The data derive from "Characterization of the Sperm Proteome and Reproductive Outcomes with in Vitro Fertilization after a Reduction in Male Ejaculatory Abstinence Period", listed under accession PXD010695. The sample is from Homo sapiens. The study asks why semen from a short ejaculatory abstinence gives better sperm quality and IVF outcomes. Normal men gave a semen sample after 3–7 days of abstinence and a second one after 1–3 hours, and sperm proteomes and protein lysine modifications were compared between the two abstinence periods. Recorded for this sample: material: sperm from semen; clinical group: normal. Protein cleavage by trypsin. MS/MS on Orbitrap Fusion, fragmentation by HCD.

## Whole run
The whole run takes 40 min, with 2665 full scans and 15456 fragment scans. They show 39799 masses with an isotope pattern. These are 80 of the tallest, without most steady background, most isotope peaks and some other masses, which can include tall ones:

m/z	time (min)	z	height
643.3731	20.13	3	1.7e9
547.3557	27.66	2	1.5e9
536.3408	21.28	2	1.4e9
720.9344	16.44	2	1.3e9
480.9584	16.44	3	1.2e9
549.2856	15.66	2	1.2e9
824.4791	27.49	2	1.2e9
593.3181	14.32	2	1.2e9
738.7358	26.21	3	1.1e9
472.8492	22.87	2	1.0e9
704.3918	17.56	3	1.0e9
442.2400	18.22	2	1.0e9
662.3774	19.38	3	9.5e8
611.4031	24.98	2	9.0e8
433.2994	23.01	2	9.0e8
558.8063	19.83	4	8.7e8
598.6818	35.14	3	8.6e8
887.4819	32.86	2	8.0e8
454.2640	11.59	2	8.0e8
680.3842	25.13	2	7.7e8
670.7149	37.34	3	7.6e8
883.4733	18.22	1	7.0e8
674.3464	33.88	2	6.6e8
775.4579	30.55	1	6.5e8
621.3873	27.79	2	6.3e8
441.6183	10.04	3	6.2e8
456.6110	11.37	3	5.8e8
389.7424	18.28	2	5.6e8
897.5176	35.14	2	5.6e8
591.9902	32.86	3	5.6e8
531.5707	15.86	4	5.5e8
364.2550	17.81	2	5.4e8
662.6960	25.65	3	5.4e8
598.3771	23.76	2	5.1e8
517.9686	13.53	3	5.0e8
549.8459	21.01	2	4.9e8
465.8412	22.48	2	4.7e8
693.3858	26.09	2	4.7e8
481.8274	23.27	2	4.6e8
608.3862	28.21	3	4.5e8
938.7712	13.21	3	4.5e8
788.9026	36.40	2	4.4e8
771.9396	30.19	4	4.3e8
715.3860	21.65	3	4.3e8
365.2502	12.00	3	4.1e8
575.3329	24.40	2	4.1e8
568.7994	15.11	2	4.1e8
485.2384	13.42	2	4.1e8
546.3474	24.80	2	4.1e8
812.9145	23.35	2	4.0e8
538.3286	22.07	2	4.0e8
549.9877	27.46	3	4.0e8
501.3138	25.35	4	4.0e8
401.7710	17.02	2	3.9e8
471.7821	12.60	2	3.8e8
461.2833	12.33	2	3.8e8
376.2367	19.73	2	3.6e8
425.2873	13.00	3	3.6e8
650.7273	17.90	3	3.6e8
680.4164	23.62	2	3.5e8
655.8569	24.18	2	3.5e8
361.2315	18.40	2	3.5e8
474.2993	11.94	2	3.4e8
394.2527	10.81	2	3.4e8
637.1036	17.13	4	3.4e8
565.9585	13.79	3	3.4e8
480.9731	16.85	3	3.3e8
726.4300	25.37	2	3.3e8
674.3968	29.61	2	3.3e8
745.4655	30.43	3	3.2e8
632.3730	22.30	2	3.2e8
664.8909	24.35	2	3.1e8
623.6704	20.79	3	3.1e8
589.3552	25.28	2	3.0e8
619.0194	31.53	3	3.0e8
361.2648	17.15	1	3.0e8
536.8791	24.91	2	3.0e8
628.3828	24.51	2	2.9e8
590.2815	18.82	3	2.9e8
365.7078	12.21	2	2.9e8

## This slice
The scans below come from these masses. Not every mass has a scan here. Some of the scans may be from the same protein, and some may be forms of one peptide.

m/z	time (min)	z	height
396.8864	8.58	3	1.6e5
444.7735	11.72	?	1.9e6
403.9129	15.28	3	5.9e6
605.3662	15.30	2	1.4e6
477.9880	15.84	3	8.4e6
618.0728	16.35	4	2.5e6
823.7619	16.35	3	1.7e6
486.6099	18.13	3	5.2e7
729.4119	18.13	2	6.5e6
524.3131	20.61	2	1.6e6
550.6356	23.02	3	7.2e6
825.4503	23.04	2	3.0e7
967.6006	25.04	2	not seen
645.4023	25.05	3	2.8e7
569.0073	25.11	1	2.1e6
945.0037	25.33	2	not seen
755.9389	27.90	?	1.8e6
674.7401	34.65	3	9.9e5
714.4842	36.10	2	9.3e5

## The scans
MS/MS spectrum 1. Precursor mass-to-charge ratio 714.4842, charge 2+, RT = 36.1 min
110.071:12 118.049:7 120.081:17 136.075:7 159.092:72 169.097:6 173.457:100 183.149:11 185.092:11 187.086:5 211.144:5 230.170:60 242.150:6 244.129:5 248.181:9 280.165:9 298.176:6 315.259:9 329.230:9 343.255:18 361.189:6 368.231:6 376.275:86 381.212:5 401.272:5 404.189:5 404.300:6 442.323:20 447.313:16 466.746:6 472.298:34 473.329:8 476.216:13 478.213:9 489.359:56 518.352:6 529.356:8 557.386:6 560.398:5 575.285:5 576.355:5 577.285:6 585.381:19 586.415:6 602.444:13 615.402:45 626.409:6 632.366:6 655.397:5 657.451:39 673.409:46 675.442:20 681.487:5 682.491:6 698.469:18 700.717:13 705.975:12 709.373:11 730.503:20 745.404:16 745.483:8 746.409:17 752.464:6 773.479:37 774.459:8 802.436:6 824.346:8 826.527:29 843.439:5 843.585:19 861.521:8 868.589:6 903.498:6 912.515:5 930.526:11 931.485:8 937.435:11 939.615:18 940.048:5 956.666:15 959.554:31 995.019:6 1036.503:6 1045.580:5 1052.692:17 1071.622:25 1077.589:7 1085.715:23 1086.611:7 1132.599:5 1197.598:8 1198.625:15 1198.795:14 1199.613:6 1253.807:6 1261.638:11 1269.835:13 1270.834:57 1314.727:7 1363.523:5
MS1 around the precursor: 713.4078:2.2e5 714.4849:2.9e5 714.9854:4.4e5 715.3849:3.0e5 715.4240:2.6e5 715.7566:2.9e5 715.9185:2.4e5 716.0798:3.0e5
Suggested sequence: [+229.1629]-LEILQIIK[+229.1629]
Certainty: 0.95
Other possibilities: none close
From: Signal recognition particle subunit SRP68 (SRP68, Q9UHB9) (or a close relative)
Matched peaks:
m/z 376.275: y1
m/z 489.359: y2
m/z 602.444: y3
m/z 730.503: y4
m/z 843.585: y5
m/z 956.666: y6
m/z 1085.715: y7
m/z 343.255: b1
m/z 472.298: b2
m/z 585.381: b3
m/z 698.469: b4
m/z 826.527: b5
m/z 939.615: b6
m/z 1052.692: b7
m/z 315.259: a1
m/z 557.386: a3
m/z 705.975: p-NH3²⁺
m/z 230.170: whole tag

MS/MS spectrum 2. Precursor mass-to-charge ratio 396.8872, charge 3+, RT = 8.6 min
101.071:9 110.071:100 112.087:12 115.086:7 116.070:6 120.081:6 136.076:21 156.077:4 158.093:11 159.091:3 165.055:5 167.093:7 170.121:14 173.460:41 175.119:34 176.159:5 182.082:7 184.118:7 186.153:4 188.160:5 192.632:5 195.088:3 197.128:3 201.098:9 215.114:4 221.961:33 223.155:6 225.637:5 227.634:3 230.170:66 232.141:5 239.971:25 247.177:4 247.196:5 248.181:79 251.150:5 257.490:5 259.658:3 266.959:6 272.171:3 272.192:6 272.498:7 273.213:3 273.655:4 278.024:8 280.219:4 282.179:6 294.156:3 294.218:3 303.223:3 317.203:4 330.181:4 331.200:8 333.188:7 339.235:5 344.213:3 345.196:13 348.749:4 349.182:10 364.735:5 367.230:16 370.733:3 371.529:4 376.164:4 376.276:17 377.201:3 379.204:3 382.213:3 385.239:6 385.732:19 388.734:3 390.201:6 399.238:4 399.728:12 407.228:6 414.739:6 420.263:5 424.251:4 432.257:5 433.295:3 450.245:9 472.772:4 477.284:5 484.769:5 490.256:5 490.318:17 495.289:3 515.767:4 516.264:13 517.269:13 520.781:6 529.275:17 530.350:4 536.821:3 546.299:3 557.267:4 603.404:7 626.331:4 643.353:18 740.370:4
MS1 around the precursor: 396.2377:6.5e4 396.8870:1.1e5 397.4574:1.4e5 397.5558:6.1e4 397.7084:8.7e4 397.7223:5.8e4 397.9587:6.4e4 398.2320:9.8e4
Suggested sequence: [+229.1629]-C[+57.0215]RPNVTGR
Certainty: 0.90
Other possibilities: none close
From: Laminin subunit alpha-5 (LAMA5, O15230)
Matched peaks:
m/z 175.119: y1
m/z 232.141: y2
m/z 333.188: y3
m/z 432.257: y4
m/z 390.201: b1
m/z 546.299: b2
m/z 273.655: b2²⁺
m/z 643.353: b3
m/z 379.204: b4²⁺
m/z 158.093: y1-NH3
m/z 215.114: y2-NH3
m/z 529.275: b2-NH3
m/z 626.331: b3-NH3
m/z 740.370: b4-NH3
m/z 112.087: Imm-R-NH3
m/z 230.170: whole tag

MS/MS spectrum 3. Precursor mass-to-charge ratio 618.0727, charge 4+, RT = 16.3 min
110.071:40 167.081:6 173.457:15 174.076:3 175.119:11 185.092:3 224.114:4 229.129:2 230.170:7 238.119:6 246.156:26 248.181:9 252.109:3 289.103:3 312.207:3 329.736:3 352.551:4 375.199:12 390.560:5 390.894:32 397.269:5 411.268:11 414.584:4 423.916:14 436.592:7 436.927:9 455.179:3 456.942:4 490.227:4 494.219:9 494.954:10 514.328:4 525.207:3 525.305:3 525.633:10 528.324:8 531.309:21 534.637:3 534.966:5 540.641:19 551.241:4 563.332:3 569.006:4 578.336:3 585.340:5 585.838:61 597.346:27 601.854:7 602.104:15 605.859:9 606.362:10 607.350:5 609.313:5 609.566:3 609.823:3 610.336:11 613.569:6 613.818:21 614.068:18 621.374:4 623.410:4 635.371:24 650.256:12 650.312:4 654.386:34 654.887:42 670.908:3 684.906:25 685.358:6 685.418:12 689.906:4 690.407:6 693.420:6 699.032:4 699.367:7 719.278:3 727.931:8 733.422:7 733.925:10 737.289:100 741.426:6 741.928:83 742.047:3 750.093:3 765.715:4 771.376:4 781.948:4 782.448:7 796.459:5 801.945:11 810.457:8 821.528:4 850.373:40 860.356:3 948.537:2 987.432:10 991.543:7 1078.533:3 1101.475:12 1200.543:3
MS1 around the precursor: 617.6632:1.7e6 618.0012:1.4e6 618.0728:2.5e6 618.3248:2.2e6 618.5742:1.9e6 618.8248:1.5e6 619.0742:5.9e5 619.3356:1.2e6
Suggested sequence: [+229.1629]-AK[+229.1629]YPHDVVNHLSC[+57.0215]DEAR
Certainty: 0.99
Other possibilities: none close
From: Sperm acrosome-associated protein 9 (SPACA9, Q96E40)
Matched peaks:
m/z 175.119: y1
m/z 246.156: y2
m/z 375.199: y3
m/z 490.227: y4
m/z 650.256: y5
m/z 737.289: y6
m/z 850.373: y7
m/z 987.432: y8
m/z 494.219: y8²⁺
m/z 1101.475: y9
m/z 551.241: y9²⁺
m/z 1200.543: y10
m/z 650.312: y11²⁺
m/z 329.736: b2²⁺
m/z 821.528: b3
m/z 411.268: b3²⁺
m/z 528.324: b5²⁺
m/z 352.551: b5³⁺
m/z 585.838: b6²⁺
m/z 390.894: b6³⁺
m/z 635.371: b7²⁺
m/z 423.916: b7³⁺
m/z 684.906: b8²⁺
m/z 456.942: b8³⁺
m/z 741.928: b9²⁺
m/z 494.954: b9³⁺
m/z 810.457: b10²⁺
m/z 540.641: b10³⁺
m/z 578.336: b11³⁺
m/z 607.350: b12³⁺
m/z 699.032: b14³⁺
m/z 742.047: b15³⁺
m/z 229.129: y2-NH3
m/z 719.278: y6-H2O
m/z 801.945: b10-NH3²⁺
m/z 613.569: p-H2O⁴⁺
m/z 613.818: p-NH3⁴⁺
m/z 224.114: internal NH-CO
m/z 252.109: internal NH
m/z 110.071: Imm-H
m/z 230.170: whole tag
m/z 614.068: p-NH3⁴⁺ isotope
m/z 699.367: b14³⁺ isotope

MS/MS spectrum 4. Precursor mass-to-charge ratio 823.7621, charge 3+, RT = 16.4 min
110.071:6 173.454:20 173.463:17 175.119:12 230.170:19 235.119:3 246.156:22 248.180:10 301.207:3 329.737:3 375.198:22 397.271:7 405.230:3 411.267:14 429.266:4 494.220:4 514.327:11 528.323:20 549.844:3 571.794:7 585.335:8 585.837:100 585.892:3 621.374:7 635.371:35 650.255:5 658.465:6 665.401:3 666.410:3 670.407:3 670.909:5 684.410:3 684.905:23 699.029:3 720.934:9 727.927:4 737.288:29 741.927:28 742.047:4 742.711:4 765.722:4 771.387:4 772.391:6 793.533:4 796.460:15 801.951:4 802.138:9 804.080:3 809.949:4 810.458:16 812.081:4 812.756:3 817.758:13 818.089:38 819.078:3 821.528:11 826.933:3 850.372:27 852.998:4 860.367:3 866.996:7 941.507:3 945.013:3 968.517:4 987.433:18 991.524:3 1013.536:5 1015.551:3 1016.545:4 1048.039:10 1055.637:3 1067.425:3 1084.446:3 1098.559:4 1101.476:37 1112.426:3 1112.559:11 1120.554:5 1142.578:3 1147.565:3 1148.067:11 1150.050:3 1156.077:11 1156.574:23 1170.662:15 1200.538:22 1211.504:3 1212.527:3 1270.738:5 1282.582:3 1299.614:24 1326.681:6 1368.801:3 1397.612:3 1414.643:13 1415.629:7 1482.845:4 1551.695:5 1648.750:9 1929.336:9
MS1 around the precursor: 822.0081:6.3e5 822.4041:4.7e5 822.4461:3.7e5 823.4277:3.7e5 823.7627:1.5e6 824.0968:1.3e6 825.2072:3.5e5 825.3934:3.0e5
Same neutral mass as scan 3, in a different charge state and at about the same time. The peaks in common include that scan's y3, y5, y6, y7, y8, y8²⁺, y9 and y10.
Suggested sequence: [+229.1629]-AK[+229.1629]YPHDVVNHLSC[+57.0215]DEAR
Certainty: 0.99
Other possibilities: none close
From: Sperm acrosome-associated protein 9 (SPACA9, Q96E40)
Matched peaks:
m/z 175.119: y1
m/z 246.156: y2
m/z 375.198: y3
m/z 650.255: y5
m/z 737.288: y6
m/z 850.372: y7
m/z 987.433: y8
m/z 494.220: y8²⁺
m/z 1101.476: y9
m/z 1200.538: y10
m/z 1299.614: y11
m/z 1414.643: y12
m/z 1551.695: y13
m/z 1648.750: y14
m/z 301.207: b1
m/z 658.465: b2
m/z 329.737: b2²⁺
m/z 821.528: b3
m/z 411.267: b3²⁺
m/z 1055.637: b5
m/z 528.323: b5²⁺
m/z 1170.662: b6
m/z 585.837: b6²⁺
m/z 635.371: b7²⁺
m/z 1368.801: b8
m/z 684.905: b8²⁺
m/z 1482.845: b9
m/z 741.927: b9²⁺
m/z 810.458: b10²⁺
m/z 866.996: b11²⁺
m/z 1048.039: b14²⁺
m/z 1112.559: b15²⁺
m/z 1084.446: y9-NH3
m/z 1282.582: y11-NH3
m/z 1397.612: y12-NH3
m/z 793.533: a3
m/z 817.758: p-H2O³⁺
m/z 818.089: p-NH3³⁺
m/z 235.119: internal PH
m/z 110.071: Imm-H
m/z 230.170: whole tag

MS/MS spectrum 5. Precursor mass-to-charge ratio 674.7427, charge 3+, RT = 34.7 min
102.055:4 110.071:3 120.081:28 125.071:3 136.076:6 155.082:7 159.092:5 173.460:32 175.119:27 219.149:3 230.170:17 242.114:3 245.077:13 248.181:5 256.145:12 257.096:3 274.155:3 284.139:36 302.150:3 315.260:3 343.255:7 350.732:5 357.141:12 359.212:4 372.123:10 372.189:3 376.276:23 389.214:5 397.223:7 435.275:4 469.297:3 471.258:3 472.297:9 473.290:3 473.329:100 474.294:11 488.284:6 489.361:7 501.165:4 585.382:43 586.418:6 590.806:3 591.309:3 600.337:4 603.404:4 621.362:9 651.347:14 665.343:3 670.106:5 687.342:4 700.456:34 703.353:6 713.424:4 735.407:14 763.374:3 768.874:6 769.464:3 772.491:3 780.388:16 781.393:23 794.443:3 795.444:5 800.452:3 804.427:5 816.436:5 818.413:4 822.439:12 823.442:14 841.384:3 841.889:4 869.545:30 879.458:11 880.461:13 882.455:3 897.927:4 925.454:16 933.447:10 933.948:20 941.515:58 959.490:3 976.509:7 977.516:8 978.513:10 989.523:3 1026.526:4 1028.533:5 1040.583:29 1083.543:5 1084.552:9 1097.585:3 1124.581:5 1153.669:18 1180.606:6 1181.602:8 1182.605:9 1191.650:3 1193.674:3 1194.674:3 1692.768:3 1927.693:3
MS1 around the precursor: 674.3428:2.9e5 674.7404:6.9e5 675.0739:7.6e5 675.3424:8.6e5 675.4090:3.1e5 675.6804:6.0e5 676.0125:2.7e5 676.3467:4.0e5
Suggested sequence: [+229.1629]-ELLPSGDVIPWIPK[+229.1629]
Certainty: 0.99
Other possibilities: none close
From: Regulator of G-protein signaling protein-like (RGSL1, A5PLK6)
Matched peaks:
m/z 376.276: y1
m/z 473.329: y2
m/z 586.418: y3
m/z 772.491: y4
m/z 869.545: y5
m/z 435.275: y5²⁺
m/z 359.212: b1
m/z 472.297: b2
m/z 585.382: b3
m/z 769.464: b5
m/z 941.515: b7
m/z 1040.583: b8
m/z 1153.669: b9
m/z 242.114: internal PSG
m/z 357.141: internal PSGD
m/z 397.223: internal IPW
m/z 102.055: Imm-E
m/z 159.092: Imm-W
m/z 230.170: whole tag

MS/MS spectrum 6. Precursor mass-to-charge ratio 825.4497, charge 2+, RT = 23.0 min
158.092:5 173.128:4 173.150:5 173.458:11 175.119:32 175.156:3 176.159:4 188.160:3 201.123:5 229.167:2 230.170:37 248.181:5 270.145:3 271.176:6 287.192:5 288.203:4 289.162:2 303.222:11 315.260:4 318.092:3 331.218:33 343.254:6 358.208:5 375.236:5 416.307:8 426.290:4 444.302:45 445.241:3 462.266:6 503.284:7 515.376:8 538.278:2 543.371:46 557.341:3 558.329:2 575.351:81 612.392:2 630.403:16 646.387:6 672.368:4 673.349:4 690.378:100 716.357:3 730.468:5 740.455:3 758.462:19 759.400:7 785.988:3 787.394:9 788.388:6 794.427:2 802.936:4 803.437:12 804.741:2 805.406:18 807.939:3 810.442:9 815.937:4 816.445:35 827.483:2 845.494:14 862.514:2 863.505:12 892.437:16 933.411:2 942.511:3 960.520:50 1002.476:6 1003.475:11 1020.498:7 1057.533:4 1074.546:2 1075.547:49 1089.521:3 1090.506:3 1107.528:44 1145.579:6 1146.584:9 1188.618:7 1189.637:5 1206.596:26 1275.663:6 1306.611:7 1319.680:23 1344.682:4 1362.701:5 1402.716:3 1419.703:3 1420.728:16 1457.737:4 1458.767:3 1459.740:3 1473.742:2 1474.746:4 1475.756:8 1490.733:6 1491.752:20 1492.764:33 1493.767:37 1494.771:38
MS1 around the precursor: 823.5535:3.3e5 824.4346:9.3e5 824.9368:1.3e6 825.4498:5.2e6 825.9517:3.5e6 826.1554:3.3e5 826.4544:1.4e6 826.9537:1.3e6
Suggested sequence: [+229.1629]-TLVSQSN[+0.9840]DLSSLR
Certainty: 0.99
Other possibilities: none close
From: Sperm acrosome-associated protein 9 (SPACA9, Q96E40)
Matched peaks:
m/z 175.119: y1
m/z 288.203: y2
m/z 375.236: y3
m/z 462.266: y4
m/z 575.351: y5
m/z 690.378: y6
m/z 805.406: y7
m/z 892.437: y8
m/z 1020.498: y9
m/z 1107.528: y10
m/z 1206.596: y11
m/z 1319.680: y12
m/z 331.218: b1
m/z 444.302: b2
m/z 543.371: b3
m/z 630.403: b4
m/z 758.462: b5
m/z 845.494: b6
m/z 960.520: b7
m/z 1075.547: b8
m/z 1275.663: b10
m/z 1362.701: b11
m/z 158.092: y1-NH3
m/z 271.176: y2-NH3
m/z 358.208: y3-NH3
m/z 445.241: y4-NH3
m/z 557.341: y5-H2O
m/z 558.329: y5-NH3
m/z 672.368: y6-H2O
m/z 673.349: y6-NH3
m/z 787.394: y7-H2O
m/z 1002.476: y9-H2O
m/z 1003.475: y9-NH3
m/z 1089.521: y10-H2O
m/z 1090.506: y10-NH3
m/z 426.290: b2-H2O
m/z 612.392: b4-H2O
m/z 740.455: b5-H2O
m/z 827.483: b6-H2O
m/z 942.511: b7-H2O
m/z 1057.533: b8-H2O
m/z 1344.682: b11-H2O
m/z 303.222: a1
m/z 416.307: a2
m/z 515.376: a3
m/z 730.468: a5
m/z 816.445: p-H2O²⁺
m/z 173.128: internal LS-CO
m/z 201.123: internal LS
m/z 318.092: internal SN[+0.9840]D
m/z 230.170: whole tag

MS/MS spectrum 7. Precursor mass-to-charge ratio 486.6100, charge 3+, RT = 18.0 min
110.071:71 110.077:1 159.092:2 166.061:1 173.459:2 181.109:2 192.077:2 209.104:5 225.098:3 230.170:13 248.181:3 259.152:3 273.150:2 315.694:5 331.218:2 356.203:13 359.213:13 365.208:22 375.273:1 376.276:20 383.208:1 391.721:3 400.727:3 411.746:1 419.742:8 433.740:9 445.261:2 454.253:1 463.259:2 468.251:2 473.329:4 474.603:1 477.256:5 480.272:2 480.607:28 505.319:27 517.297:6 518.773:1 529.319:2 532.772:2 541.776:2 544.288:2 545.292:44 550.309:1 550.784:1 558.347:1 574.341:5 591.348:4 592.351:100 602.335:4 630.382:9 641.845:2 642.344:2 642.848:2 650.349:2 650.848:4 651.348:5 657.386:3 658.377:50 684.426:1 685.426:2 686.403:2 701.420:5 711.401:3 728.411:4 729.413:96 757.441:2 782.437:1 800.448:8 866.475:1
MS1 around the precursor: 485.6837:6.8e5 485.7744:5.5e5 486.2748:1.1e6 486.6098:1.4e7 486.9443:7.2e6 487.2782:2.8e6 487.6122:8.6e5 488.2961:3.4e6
Suggested sequence: [+229.1629]-EWIAHSEK[+229.1629]
Certainty: 0.99
Other possibilities: none close
From: Sperm acrosome-associated protein 9 (SPACA9, Q96E40)
Matched peaks:
m/z 376.276: y1
m/z 505.319: y2
m/z 592.351: y3
m/z 365.208: y4²⁺
m/z 800.448: y5
m/z 400.727: y5²⁺
m/z 550.309: y7²⁺
m/z 359.213: b1
m/z 545.292: b2
m/z 658.377: b3
m/z 729.413: b4
m/z 866.475: b5
m/z 433.740: b5²⁺
m/z 477.256: b6²⁺
m/z 541.776: b7²⁺
m/z 574.341: y3-H2O
m/z 356.203: y4-H2O²⁺
m/z 782.437: y5-H2O
m/z 391.721: y5-H2O²⁺
m/z 711.401: b4-H2O
m/z 468.251: b6-H2O²⁺
m/z 532.772: b7-H2O²⁺
m/z 331.218: a1
m/z 517.297: a2
m/z 630.382: a3
m/z 701.420: a4
m/z 480.607: p-H2O³⁺
m/z 181.109: internal AH-CO
m/z 209.104: internal AH
m/z 225.098: internal HS
m/z 110.071: Imm-H
m/z 159.092: Imm-W
m/z 230.170: whole tag

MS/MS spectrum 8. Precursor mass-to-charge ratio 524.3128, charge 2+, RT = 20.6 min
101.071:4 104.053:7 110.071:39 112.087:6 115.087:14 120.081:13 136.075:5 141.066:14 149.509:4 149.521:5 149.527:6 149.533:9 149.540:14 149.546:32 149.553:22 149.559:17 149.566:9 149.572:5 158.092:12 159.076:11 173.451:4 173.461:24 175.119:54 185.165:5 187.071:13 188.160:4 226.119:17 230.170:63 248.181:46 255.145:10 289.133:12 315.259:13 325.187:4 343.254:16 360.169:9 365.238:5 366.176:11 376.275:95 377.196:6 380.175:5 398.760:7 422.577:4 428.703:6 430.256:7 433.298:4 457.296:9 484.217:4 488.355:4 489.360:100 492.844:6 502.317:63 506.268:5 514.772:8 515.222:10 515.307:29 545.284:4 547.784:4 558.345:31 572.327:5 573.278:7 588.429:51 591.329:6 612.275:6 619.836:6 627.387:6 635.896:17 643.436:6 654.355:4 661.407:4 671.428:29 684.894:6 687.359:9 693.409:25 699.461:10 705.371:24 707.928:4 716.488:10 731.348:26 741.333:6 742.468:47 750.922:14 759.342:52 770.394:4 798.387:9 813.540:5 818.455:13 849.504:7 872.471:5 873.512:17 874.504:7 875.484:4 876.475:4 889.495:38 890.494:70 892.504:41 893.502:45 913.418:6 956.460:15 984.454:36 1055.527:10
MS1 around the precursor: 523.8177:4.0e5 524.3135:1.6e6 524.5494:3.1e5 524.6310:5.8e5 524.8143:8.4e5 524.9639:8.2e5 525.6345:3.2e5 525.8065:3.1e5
Suggested sequence: [+229.1629]-INTIAMR
Certainty: 0.98
Other possibilities: none close
From: Pantothenate kinase 2, mitochondrial (PANK2, Q9BZ23)
Matched peaks:
m/z 175.119: y1
m/z 377.196: y3
m/z 591.329: y5
m/z 705.371: y6
m/z 343.254: b1
m/z 457.296: b2
m/z 558.345: b3
m/z 671.428: b4
m/z 742.468: b5
m/z 873.512: b6
m/z 158.092: y1-NH3
m/z 289.133: y2-NH3
m/z 360.169: y3-NH3
m/z 687.359: y6-H2O
m/z 315.259: a1
m/z 643.436: a4
m/z 515.307: p-H2O²⁺
m/z 104.053: Imm-M
m/z 112.087: Imm-R-NH3
m/z 230.170: whole tag

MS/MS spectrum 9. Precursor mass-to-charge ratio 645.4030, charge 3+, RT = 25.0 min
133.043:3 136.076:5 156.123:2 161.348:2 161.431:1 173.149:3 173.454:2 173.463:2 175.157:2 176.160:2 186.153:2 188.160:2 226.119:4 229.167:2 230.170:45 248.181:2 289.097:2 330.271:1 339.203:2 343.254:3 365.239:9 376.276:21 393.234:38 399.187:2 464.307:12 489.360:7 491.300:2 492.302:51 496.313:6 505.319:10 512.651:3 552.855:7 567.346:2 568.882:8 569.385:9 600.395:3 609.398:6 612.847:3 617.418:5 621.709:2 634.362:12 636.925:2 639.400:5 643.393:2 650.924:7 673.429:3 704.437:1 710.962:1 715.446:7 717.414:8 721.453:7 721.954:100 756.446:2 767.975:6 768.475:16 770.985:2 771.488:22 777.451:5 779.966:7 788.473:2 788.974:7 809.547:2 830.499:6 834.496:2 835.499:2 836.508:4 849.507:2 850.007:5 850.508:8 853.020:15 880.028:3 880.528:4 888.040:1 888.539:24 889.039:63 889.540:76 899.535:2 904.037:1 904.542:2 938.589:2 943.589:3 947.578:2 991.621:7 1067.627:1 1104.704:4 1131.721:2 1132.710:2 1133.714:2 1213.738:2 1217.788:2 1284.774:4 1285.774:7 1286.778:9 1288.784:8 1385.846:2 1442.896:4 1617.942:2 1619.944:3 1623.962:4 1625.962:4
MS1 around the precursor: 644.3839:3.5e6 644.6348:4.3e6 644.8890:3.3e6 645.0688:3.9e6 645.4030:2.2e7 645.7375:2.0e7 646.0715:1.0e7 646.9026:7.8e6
Suggested sequence: [+229.1629]-YVPQLLK[+229.1629]EEK[+229.1629]
Certainty: 0.99
Other possibilities: none close
From: Ecto-ADP-ribosyltransferase 3 (ART3, Q13508)
Matched peaks:
m/z 376.276: y1
m/z 505.319: y2
m/z 634.362: y3
m/z 991.621: y4
m/z 496.313: y4²⁺
m/z 1104.704: y5
m/z 552.855: y5²⁺
m/z 1217.788: y6
m/z 609.398: y6²⁺
m/z 673.429: y7²⁺
m/z 1442.896: y8
m/z 721.954: y8²⁺
m/z 771.488: y9²⁺
m/z 393.234: b1
m/z 492.302: b2
m/z 717.414: b4
m/z 830.499: b5
m/z 943.589: b6
m/z 650.924: b7²⁺
m/z 715.446: b8²⁺
m/z 779.966: b9²⁺
m/z 600.395: y6-H2O²⁺
m/z 365.239: a1
m/z 464.307: a2
m/z 639.400: p-H2O³⁺
m/z 226.119: internal PQ
m/z 339.203: internal PQL
m/z 809.547: internal PQLLK[+229.1629]
m/z 938.589: internal PQLLK[+229.1629]E
m/z 136.076: Imm-Y
m/z 230.170: whole tag

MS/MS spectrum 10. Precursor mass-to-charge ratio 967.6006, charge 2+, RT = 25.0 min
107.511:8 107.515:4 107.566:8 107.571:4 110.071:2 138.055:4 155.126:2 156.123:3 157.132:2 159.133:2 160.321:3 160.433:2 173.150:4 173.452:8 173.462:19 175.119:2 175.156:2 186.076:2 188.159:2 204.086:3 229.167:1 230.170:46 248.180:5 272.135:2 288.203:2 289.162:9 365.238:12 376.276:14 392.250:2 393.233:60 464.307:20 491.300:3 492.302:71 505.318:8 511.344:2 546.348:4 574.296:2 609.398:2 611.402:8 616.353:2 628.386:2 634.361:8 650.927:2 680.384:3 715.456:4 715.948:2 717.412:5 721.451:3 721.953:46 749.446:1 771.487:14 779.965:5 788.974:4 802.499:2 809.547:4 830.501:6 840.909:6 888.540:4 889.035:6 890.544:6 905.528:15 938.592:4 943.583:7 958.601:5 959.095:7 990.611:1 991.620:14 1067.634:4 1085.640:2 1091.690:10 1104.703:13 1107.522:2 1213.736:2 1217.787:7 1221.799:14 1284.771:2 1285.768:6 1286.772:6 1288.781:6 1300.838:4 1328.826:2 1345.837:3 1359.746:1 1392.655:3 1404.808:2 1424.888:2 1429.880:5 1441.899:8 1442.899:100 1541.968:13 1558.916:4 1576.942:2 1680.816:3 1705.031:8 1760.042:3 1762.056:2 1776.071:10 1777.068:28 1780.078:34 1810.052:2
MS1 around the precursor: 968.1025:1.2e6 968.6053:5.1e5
The same neutral mass as scan 9, at another charge and at about the same time. Shared peaks include scan 9's y3, y4, y5, y6, y6²⁺, y8, y8²⁺ and y9²⁺.
Suggested sequence: [+229.1629]-YVPQLLK[+229.1629]EEK[+229.1629]
Certainty: 0.99
Other possibilities: none close
From: Ecto-ADP-ribosyltransferase 3 (ART3, Q13508)
Matched peaks:
m/z 376.276: y1
m/z 505.318: y2
m/z 634.361: y3
m/z 991.620: y4
m/z 1104.703: y5
m/z 1217.787: y6
m/z 609.398: y6²⁺
m/z 1345.837: y7
m/z 1442.899: y8
m/z 721.953: y8²⁺
m/z 1541.968: y9
m/z 771.487: y9²⁺
m/z 393.233: b1
m/z 492.302: b2
m/z 717.412: b4
m/z 830.501: b5
m/z 943.583: b6
m/z 1300.838: b7
m/z 650.927: b7²⁺
m/z 1429.880: b8
m/z 1558.916: b9
m/z 779.965: b9²⁺
m/z 616.353: y3-H2O
m/z 1328.826: y7-NH3
m/z 1424.888: y8-H2O
m/z 365.238: a1
m/z 464.307: a2
m/z 802.499: a5
m/z 958.601: p-H2O²⁺
m/z 959.095: p-NH3²⁺
m/z 809.547: internal PQLLK[+229.1629]
m/z 938.592: internal PQLLK[+229.1629]E
m/z 230.170: whole tag

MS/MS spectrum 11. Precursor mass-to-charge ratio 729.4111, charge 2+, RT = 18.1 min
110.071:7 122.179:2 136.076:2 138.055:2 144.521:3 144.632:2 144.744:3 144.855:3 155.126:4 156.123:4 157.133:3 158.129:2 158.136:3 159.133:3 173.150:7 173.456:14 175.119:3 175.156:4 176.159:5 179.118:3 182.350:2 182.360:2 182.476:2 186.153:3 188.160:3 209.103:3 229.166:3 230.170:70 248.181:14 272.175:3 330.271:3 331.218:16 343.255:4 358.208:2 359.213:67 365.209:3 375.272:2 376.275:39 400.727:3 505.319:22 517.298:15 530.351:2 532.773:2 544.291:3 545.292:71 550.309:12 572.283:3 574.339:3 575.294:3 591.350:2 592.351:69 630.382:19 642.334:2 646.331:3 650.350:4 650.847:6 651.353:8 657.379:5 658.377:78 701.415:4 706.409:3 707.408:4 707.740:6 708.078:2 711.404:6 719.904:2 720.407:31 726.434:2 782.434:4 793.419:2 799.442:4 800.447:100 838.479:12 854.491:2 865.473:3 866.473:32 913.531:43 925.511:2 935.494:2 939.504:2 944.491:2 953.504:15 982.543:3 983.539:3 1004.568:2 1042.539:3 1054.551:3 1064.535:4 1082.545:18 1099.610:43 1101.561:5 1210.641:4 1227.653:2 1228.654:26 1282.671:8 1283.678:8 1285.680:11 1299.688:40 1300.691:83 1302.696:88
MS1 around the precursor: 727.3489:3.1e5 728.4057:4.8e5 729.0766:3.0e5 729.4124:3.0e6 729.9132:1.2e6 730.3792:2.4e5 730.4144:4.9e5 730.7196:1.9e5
The same neutral mass as scan 7, in a different charge state and at about the same time. Recurring here: that scan's b5, y1, y2, y3, y4²⁺, y5, y5²⁺ and y7²⁺.
Suggested sequence: [+229.1629]-EWIAHSEK[+229.1629]
Certainty: 0.99
Other possibilities: none close
From: Sperm acrosome-associated protein 9 (SPACA9, Q96E40)
Matched peaks:
m/z 376.275: y1
m/z 505.319: y2
m/z 592.351: y3
m/z 365.209: y4²⁺
m/z 800.447: y5
m/z 400.727: y5²⁺
m/z 913.531: y6
m/z 1099.610: y7
m/z 550.309: y7²⁺
m/z 359.213: b1
m/z 545.292: b2
m/z 658.377: b3
m/z 866.473: b5
m/z 953.504: b6
m/z 1082.545: b7
m/z 574.339: y3-H2O
m/z 782.434: y5-H2O
m/z 711.404: b4-H2O
m/z 935.494: b6-H2O
m/z 1064.535: b7-H2O
m/z 532.773: b7-H2O²⁺
m/z 331.218: a1
m/z 517.298: a2
m/z 630.382: a3
m/z 838.479: a5
m/z 925.511: a6
m/z 1054.551: a7
m/z 720.407: p-H2O²⁺
m/z 209.103: internal AH
m/z 110.071: Imm-H
m/z 230.170: whole tag

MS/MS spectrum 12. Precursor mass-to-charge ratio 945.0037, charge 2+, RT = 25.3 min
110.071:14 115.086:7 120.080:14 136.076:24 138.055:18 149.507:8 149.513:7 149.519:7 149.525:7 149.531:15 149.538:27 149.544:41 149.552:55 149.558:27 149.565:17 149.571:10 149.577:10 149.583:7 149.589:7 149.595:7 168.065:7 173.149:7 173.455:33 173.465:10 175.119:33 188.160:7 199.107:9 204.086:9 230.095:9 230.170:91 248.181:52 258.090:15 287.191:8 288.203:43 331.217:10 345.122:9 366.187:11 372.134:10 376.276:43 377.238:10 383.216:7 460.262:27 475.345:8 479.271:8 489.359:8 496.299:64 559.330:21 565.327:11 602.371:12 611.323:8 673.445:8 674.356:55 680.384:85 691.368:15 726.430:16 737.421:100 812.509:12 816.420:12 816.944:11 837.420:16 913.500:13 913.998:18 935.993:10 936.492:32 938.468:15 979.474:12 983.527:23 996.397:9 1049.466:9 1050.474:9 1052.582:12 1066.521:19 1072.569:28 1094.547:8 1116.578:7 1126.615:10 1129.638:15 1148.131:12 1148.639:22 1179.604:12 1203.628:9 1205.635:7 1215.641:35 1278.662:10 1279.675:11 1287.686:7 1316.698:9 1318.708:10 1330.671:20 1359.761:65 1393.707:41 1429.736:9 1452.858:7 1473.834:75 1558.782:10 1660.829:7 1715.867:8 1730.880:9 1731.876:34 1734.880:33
Suggested sequence: [+229.1629]-TEVN[+0.9840]YTQLVDLHAR
Certainty: 0.99
Other possibilities: none close
From: Phospholipid hydroperoxide glutathione peroxidase GPX4 (GPX4, P36969)
Matched peaks:
m/z 175.119: y1
m/z 383.216: y3
m/z 496.299: y4
m/z 611.323: y5
m/z 1052.582: y9
m/z 1215.641: y10
m/z 1330.671: y11
m/z 1429.736: y12
m/z 1558.782: y13
m/z 331.217: b1
m/z 460.262: b2
m/z 559.330: b3
m/z 674.356: b4
m/z 837.420: b5
m/z 938.468: b6
m/z 1066.521: b7
m/z 1179.604: b8
m/z 1278.662: b9
m/z 1393.707: b10
m/z 366.187: y3-NH3
m/z 479.271: y4-NH3
m/z 935.993: p-H2O²⁺
m/z 936.492: p-NH3²⁺
m/z 110.071: Imm-H
m/z 136.076: Imm-Y
m/z 230.170: whole tag
m/z 1279.675: b9 isotope

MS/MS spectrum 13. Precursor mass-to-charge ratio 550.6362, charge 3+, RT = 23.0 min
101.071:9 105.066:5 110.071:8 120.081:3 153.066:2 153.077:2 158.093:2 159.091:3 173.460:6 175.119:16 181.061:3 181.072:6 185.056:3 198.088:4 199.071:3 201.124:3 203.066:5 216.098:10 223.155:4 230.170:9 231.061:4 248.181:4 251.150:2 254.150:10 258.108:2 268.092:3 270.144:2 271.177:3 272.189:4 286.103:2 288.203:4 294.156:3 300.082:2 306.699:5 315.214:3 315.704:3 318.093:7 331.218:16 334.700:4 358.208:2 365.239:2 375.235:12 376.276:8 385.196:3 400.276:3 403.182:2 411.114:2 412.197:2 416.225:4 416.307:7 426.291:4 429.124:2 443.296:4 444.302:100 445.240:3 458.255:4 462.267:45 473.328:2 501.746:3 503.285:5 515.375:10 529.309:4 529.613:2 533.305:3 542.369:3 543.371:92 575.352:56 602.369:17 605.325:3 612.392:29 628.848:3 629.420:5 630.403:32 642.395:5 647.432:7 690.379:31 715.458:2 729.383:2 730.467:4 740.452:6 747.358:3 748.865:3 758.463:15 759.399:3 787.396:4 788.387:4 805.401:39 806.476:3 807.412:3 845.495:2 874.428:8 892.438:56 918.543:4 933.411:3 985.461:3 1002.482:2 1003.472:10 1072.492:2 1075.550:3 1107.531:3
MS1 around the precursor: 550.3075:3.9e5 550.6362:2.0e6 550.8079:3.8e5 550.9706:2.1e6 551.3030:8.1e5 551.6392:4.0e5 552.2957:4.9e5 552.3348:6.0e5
Same neutral mass as scan 6, at another charge and at about the same time. The peaks in common include that scan's y2, y3, y4, y5, y6, y7, y8 and y10.
Suggested sequence: [+229.1629]-TLVSQSN[+0.9840]DLSSLR
Certainty: 0.99
Other possibilities: none close
From: Sperm acrosome-associated protein 9 (SPACA9, Q96E40)
Matched peaks:
m/z 175.119: y1
m/z 288.203: y2
m/z 375.235: y3
m/z 462.267: y4
m/z 575.352: y5
m/z 690.379: y6
m/z 805.401: y7
m/z 892.438: y8
m/z 1107.531: y10
m/z 331.218: b1
m/z 444.302: b2
m/z 543.371: b3
m/z 630.403: b4
m/z 758.463: b5
m/z 845.495: b6
m/z 1075.550: b8
m/z 158.093: y1-NH3
m/z 271.177: y2-NH3
m/z 358.208: y3-NH3
m/z 445.240: y4-NH3
m/z 787.396: y7-H2O
m/z 788.387: y7-NH3
m/z 874.428: y8-H2O
m/z 1002.482: y9-H2O
m/z 1003.472: y9-NH3
m/z 501.746: y9-H2O²⁺
m/z 426.291: b2-H2O
m/z 612.392: b4-H2O
m/z 740.452: b5-H2O
m/z 416.307: a2
m/z 515.375: a3
m/z 730.467: a5
m/z 185.056: internal SN[+0.9840]-H2O
m/z 198.088: internal SQ-H2O
m/z 201.124: internal LS
m/z 203.066: internal SN[+0.9840]
m/z 216.098: internal SQ
m/z 231.061: internal N[+0.9840]D
m/z 300.082: internal SN[+0.9840]D-H2O
m/z 318.093: internal SN[+0.9840]D
m/z 403.182: internal DLSS
m/z 101.071: Imm-Q
m/z 230.170: whole tag

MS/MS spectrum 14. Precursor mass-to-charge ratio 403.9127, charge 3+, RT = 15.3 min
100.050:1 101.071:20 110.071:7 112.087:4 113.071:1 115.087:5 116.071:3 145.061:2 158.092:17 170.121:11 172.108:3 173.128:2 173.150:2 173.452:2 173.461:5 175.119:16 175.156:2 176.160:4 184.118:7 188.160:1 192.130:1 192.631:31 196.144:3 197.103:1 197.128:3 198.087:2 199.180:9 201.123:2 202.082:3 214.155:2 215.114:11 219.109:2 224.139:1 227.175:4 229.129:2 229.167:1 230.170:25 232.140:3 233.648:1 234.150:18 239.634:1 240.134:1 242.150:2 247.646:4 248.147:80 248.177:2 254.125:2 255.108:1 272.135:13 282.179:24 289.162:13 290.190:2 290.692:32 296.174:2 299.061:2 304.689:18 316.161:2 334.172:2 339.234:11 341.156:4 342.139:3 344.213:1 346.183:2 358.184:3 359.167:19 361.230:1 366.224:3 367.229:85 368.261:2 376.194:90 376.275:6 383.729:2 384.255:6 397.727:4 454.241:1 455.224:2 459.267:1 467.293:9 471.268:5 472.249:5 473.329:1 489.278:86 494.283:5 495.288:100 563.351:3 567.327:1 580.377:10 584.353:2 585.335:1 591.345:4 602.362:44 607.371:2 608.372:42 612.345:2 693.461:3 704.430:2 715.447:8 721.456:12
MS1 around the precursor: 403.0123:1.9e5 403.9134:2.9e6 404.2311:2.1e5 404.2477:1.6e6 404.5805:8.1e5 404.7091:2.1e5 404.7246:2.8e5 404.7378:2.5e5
Suggested sequence: [+229.1629]-HQLLISGGR
Certainty: 0.99
Other possibilities: none close
From: DmX-like protein 1 (DMXL1, Q9Y485)
Matched peaks:
m/z 175.119: y1
m/z 232.140: y2
m/z 289.162: y3
m/z 376.194: y4
m/z 489.278: y5
m/z 602.362: y6
m/z 715.447: y7
m/z 367.229: b1
m/z 184.118: b1²⁺
m/z 495.288: b2
m/z 248.147: b2²⁺
m/z 608.372: b3
m/z 304.689: b3²⁺
m/z 721.456: b4
m/z 361.230: b4²⁺
m/z 158.092: y1-NH3
m/z 215.114: y2-NH3
m/z 272.135: y3-NH3
m/z 358.184: y4-H2O
m/z 359.167: y4-NH3
m/z 471.268: y5-H2O
m/z 472.249: y5-NH3
m/z 584.353: y6-H2O
m/z 585.335: y6-NH3
m/z 239.634: b2-NH3²⁺
m/z 591.345: b3-NH3
m/z 296.174: b3-NH3²⁺
m/z 704.430: b4-NH3
m/z 339.234: a1
m/z 467.293: a2
m/z 580.377: a3
m/z 693.461: a4
m/z 145.061: internal SG
m/z 173.128: internal IS-CO
m/z 199.180: internal LL-CO
m/z 201.123: internal IS
m/z 202.082: internal SGG
m/z 214.155: internal QL-CO
m/z 227.175: internal LL
m/z 242.150: internal QL
m/z 101.071: Imm-Q
m/z 110.071: Imm-H
m/z 112.087: Imm-R-NH3
m/z 230.170: whole tag

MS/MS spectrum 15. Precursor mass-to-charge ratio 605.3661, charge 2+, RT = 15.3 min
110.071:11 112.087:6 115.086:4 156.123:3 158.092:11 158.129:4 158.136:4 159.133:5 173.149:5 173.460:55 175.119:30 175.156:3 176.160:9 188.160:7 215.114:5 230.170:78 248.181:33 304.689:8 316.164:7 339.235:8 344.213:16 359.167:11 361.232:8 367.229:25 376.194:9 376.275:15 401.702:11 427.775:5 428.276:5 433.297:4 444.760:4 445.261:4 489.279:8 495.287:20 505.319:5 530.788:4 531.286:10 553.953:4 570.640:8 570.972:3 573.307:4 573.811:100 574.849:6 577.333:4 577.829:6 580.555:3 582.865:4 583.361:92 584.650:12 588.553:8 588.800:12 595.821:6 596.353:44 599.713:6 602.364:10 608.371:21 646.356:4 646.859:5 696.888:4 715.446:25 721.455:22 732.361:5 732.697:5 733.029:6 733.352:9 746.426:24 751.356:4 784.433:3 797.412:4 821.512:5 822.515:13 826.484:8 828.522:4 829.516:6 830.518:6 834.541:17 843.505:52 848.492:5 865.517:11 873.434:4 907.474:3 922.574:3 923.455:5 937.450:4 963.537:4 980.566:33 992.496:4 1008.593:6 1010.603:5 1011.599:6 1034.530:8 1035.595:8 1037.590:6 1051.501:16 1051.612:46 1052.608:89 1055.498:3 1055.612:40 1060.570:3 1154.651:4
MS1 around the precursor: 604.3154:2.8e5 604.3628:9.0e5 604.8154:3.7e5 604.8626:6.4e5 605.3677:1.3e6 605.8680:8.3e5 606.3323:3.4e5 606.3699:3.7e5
The same neutral mass as scan 14, at another charge and at about the same time. Shared peaks include that scan's b3, b4, b4²⁺, y1, y4, y5, y6 and y7.
Suggested sequence: [+229.1629]-HQLLISGGR
Certainty: 0.99
Other possibilities: none close
From: DmX-like protein 1 (DMXL1, Q9Y485)
Matched peaks:
m/z 175.119: y1
m/z 376.194: y4
m/z 489.279: y5
m/z 602.364: y6
m/z 715.446: y7
m/z 843.505: y8
m/z 367.229: b1
m/z 495.287: b2
m/z 608.371: b3
m/z 721.455: b4
m/z 361.232: b4²⁺
m/z 834.541: b5
m/z 158.092: y1-NH3
m/z 215.114: y2-NH3
m/z 359.167: y4-NH3
m/z 826.484: y8-NH3
m/z 339.235: a1
m/z 110.071: Imm-H
m/z 112.087: Imm-R-NH3
m/z 230.170: whole tag

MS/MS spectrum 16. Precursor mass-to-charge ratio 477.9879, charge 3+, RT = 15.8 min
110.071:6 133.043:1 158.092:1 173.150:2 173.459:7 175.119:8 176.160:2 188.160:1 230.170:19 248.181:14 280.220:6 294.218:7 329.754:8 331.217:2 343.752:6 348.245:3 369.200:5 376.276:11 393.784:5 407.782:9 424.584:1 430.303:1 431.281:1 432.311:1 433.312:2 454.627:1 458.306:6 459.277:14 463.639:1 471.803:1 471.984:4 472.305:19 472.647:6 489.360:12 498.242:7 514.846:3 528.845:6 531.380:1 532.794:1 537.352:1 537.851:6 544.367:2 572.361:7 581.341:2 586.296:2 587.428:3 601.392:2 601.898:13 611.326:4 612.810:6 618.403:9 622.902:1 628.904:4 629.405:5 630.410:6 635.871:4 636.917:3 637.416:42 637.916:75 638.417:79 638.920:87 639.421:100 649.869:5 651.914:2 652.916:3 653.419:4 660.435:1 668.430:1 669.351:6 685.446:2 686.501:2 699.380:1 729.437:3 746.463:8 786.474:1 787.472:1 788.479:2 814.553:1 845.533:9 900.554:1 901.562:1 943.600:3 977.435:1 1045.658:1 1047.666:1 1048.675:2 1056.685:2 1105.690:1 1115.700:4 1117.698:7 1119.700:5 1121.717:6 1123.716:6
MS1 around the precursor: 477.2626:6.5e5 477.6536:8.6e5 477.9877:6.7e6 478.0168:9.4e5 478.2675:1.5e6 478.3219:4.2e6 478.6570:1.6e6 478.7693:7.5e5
Suggested sequence: not identified

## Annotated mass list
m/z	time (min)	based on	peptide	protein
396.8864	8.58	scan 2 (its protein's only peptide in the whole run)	[+229.1629]-C[+57.0215]RPNVTGR	LAMA5 (rests on one peptide)
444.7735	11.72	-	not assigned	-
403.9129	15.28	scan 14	[+229.1629]-HQLLISGGR	DMXL1
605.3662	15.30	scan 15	[+229.1629]-HQLLISGGR	DMXL1
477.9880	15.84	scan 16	not assigned	-
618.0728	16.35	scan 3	[+229.1629]-AK[+229.1629]YPHDVVNHLSC[+57.0215]DEAR	SPACA9
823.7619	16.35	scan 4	[+229.1629]-AK[+229.1629]YPHDVVNHLSC[+57.0215]DEAR	SPACA9
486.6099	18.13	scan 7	[+229.1629]-EWIAHSEK[+229.1629]	SPACA9
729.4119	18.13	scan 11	[+229.1629]-EWIAHSEK[+229.1629]	SPACA9
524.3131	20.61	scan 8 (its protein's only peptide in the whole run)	[+229.1629]-INTIAMR	PANK2 (rests on one peptide)
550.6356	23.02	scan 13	[+229.1629]-TLVSQSN[+0.9840]DLSSLR	SPACA9
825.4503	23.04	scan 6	[+229.1629]-TLVSQSN[+0.9840]DLSSLR	SPACA9
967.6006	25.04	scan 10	[+229.1629]-YVPQLLK[+229.1629]EEK[+229.1629]	ART3
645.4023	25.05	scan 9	[+229.1629]-YVPQLLK[+229.1629]EEK[+229.1629]	ART3
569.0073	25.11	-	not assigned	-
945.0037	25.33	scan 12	[+229.1629]-TEVN[+0.9840]YTQLVDLHAR	GPX4
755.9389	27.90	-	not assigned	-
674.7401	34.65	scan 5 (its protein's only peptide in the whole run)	[+229.1629]-ELLPSGDVIPWIPK[+229.1629]	RGSL1 (rests on one peptide)
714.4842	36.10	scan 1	[+229.1629]-LEILQIIK[+229.1629]	SRP68 (or a close relative)

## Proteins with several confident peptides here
- Scans 3, 4, 6, 7, 11 and 13: 3 peptides of Sperm acrosome-associated protein 9 (SPACA9, Q96E40). These scans cover residues 102-131 and 150-157 of its 222 residues.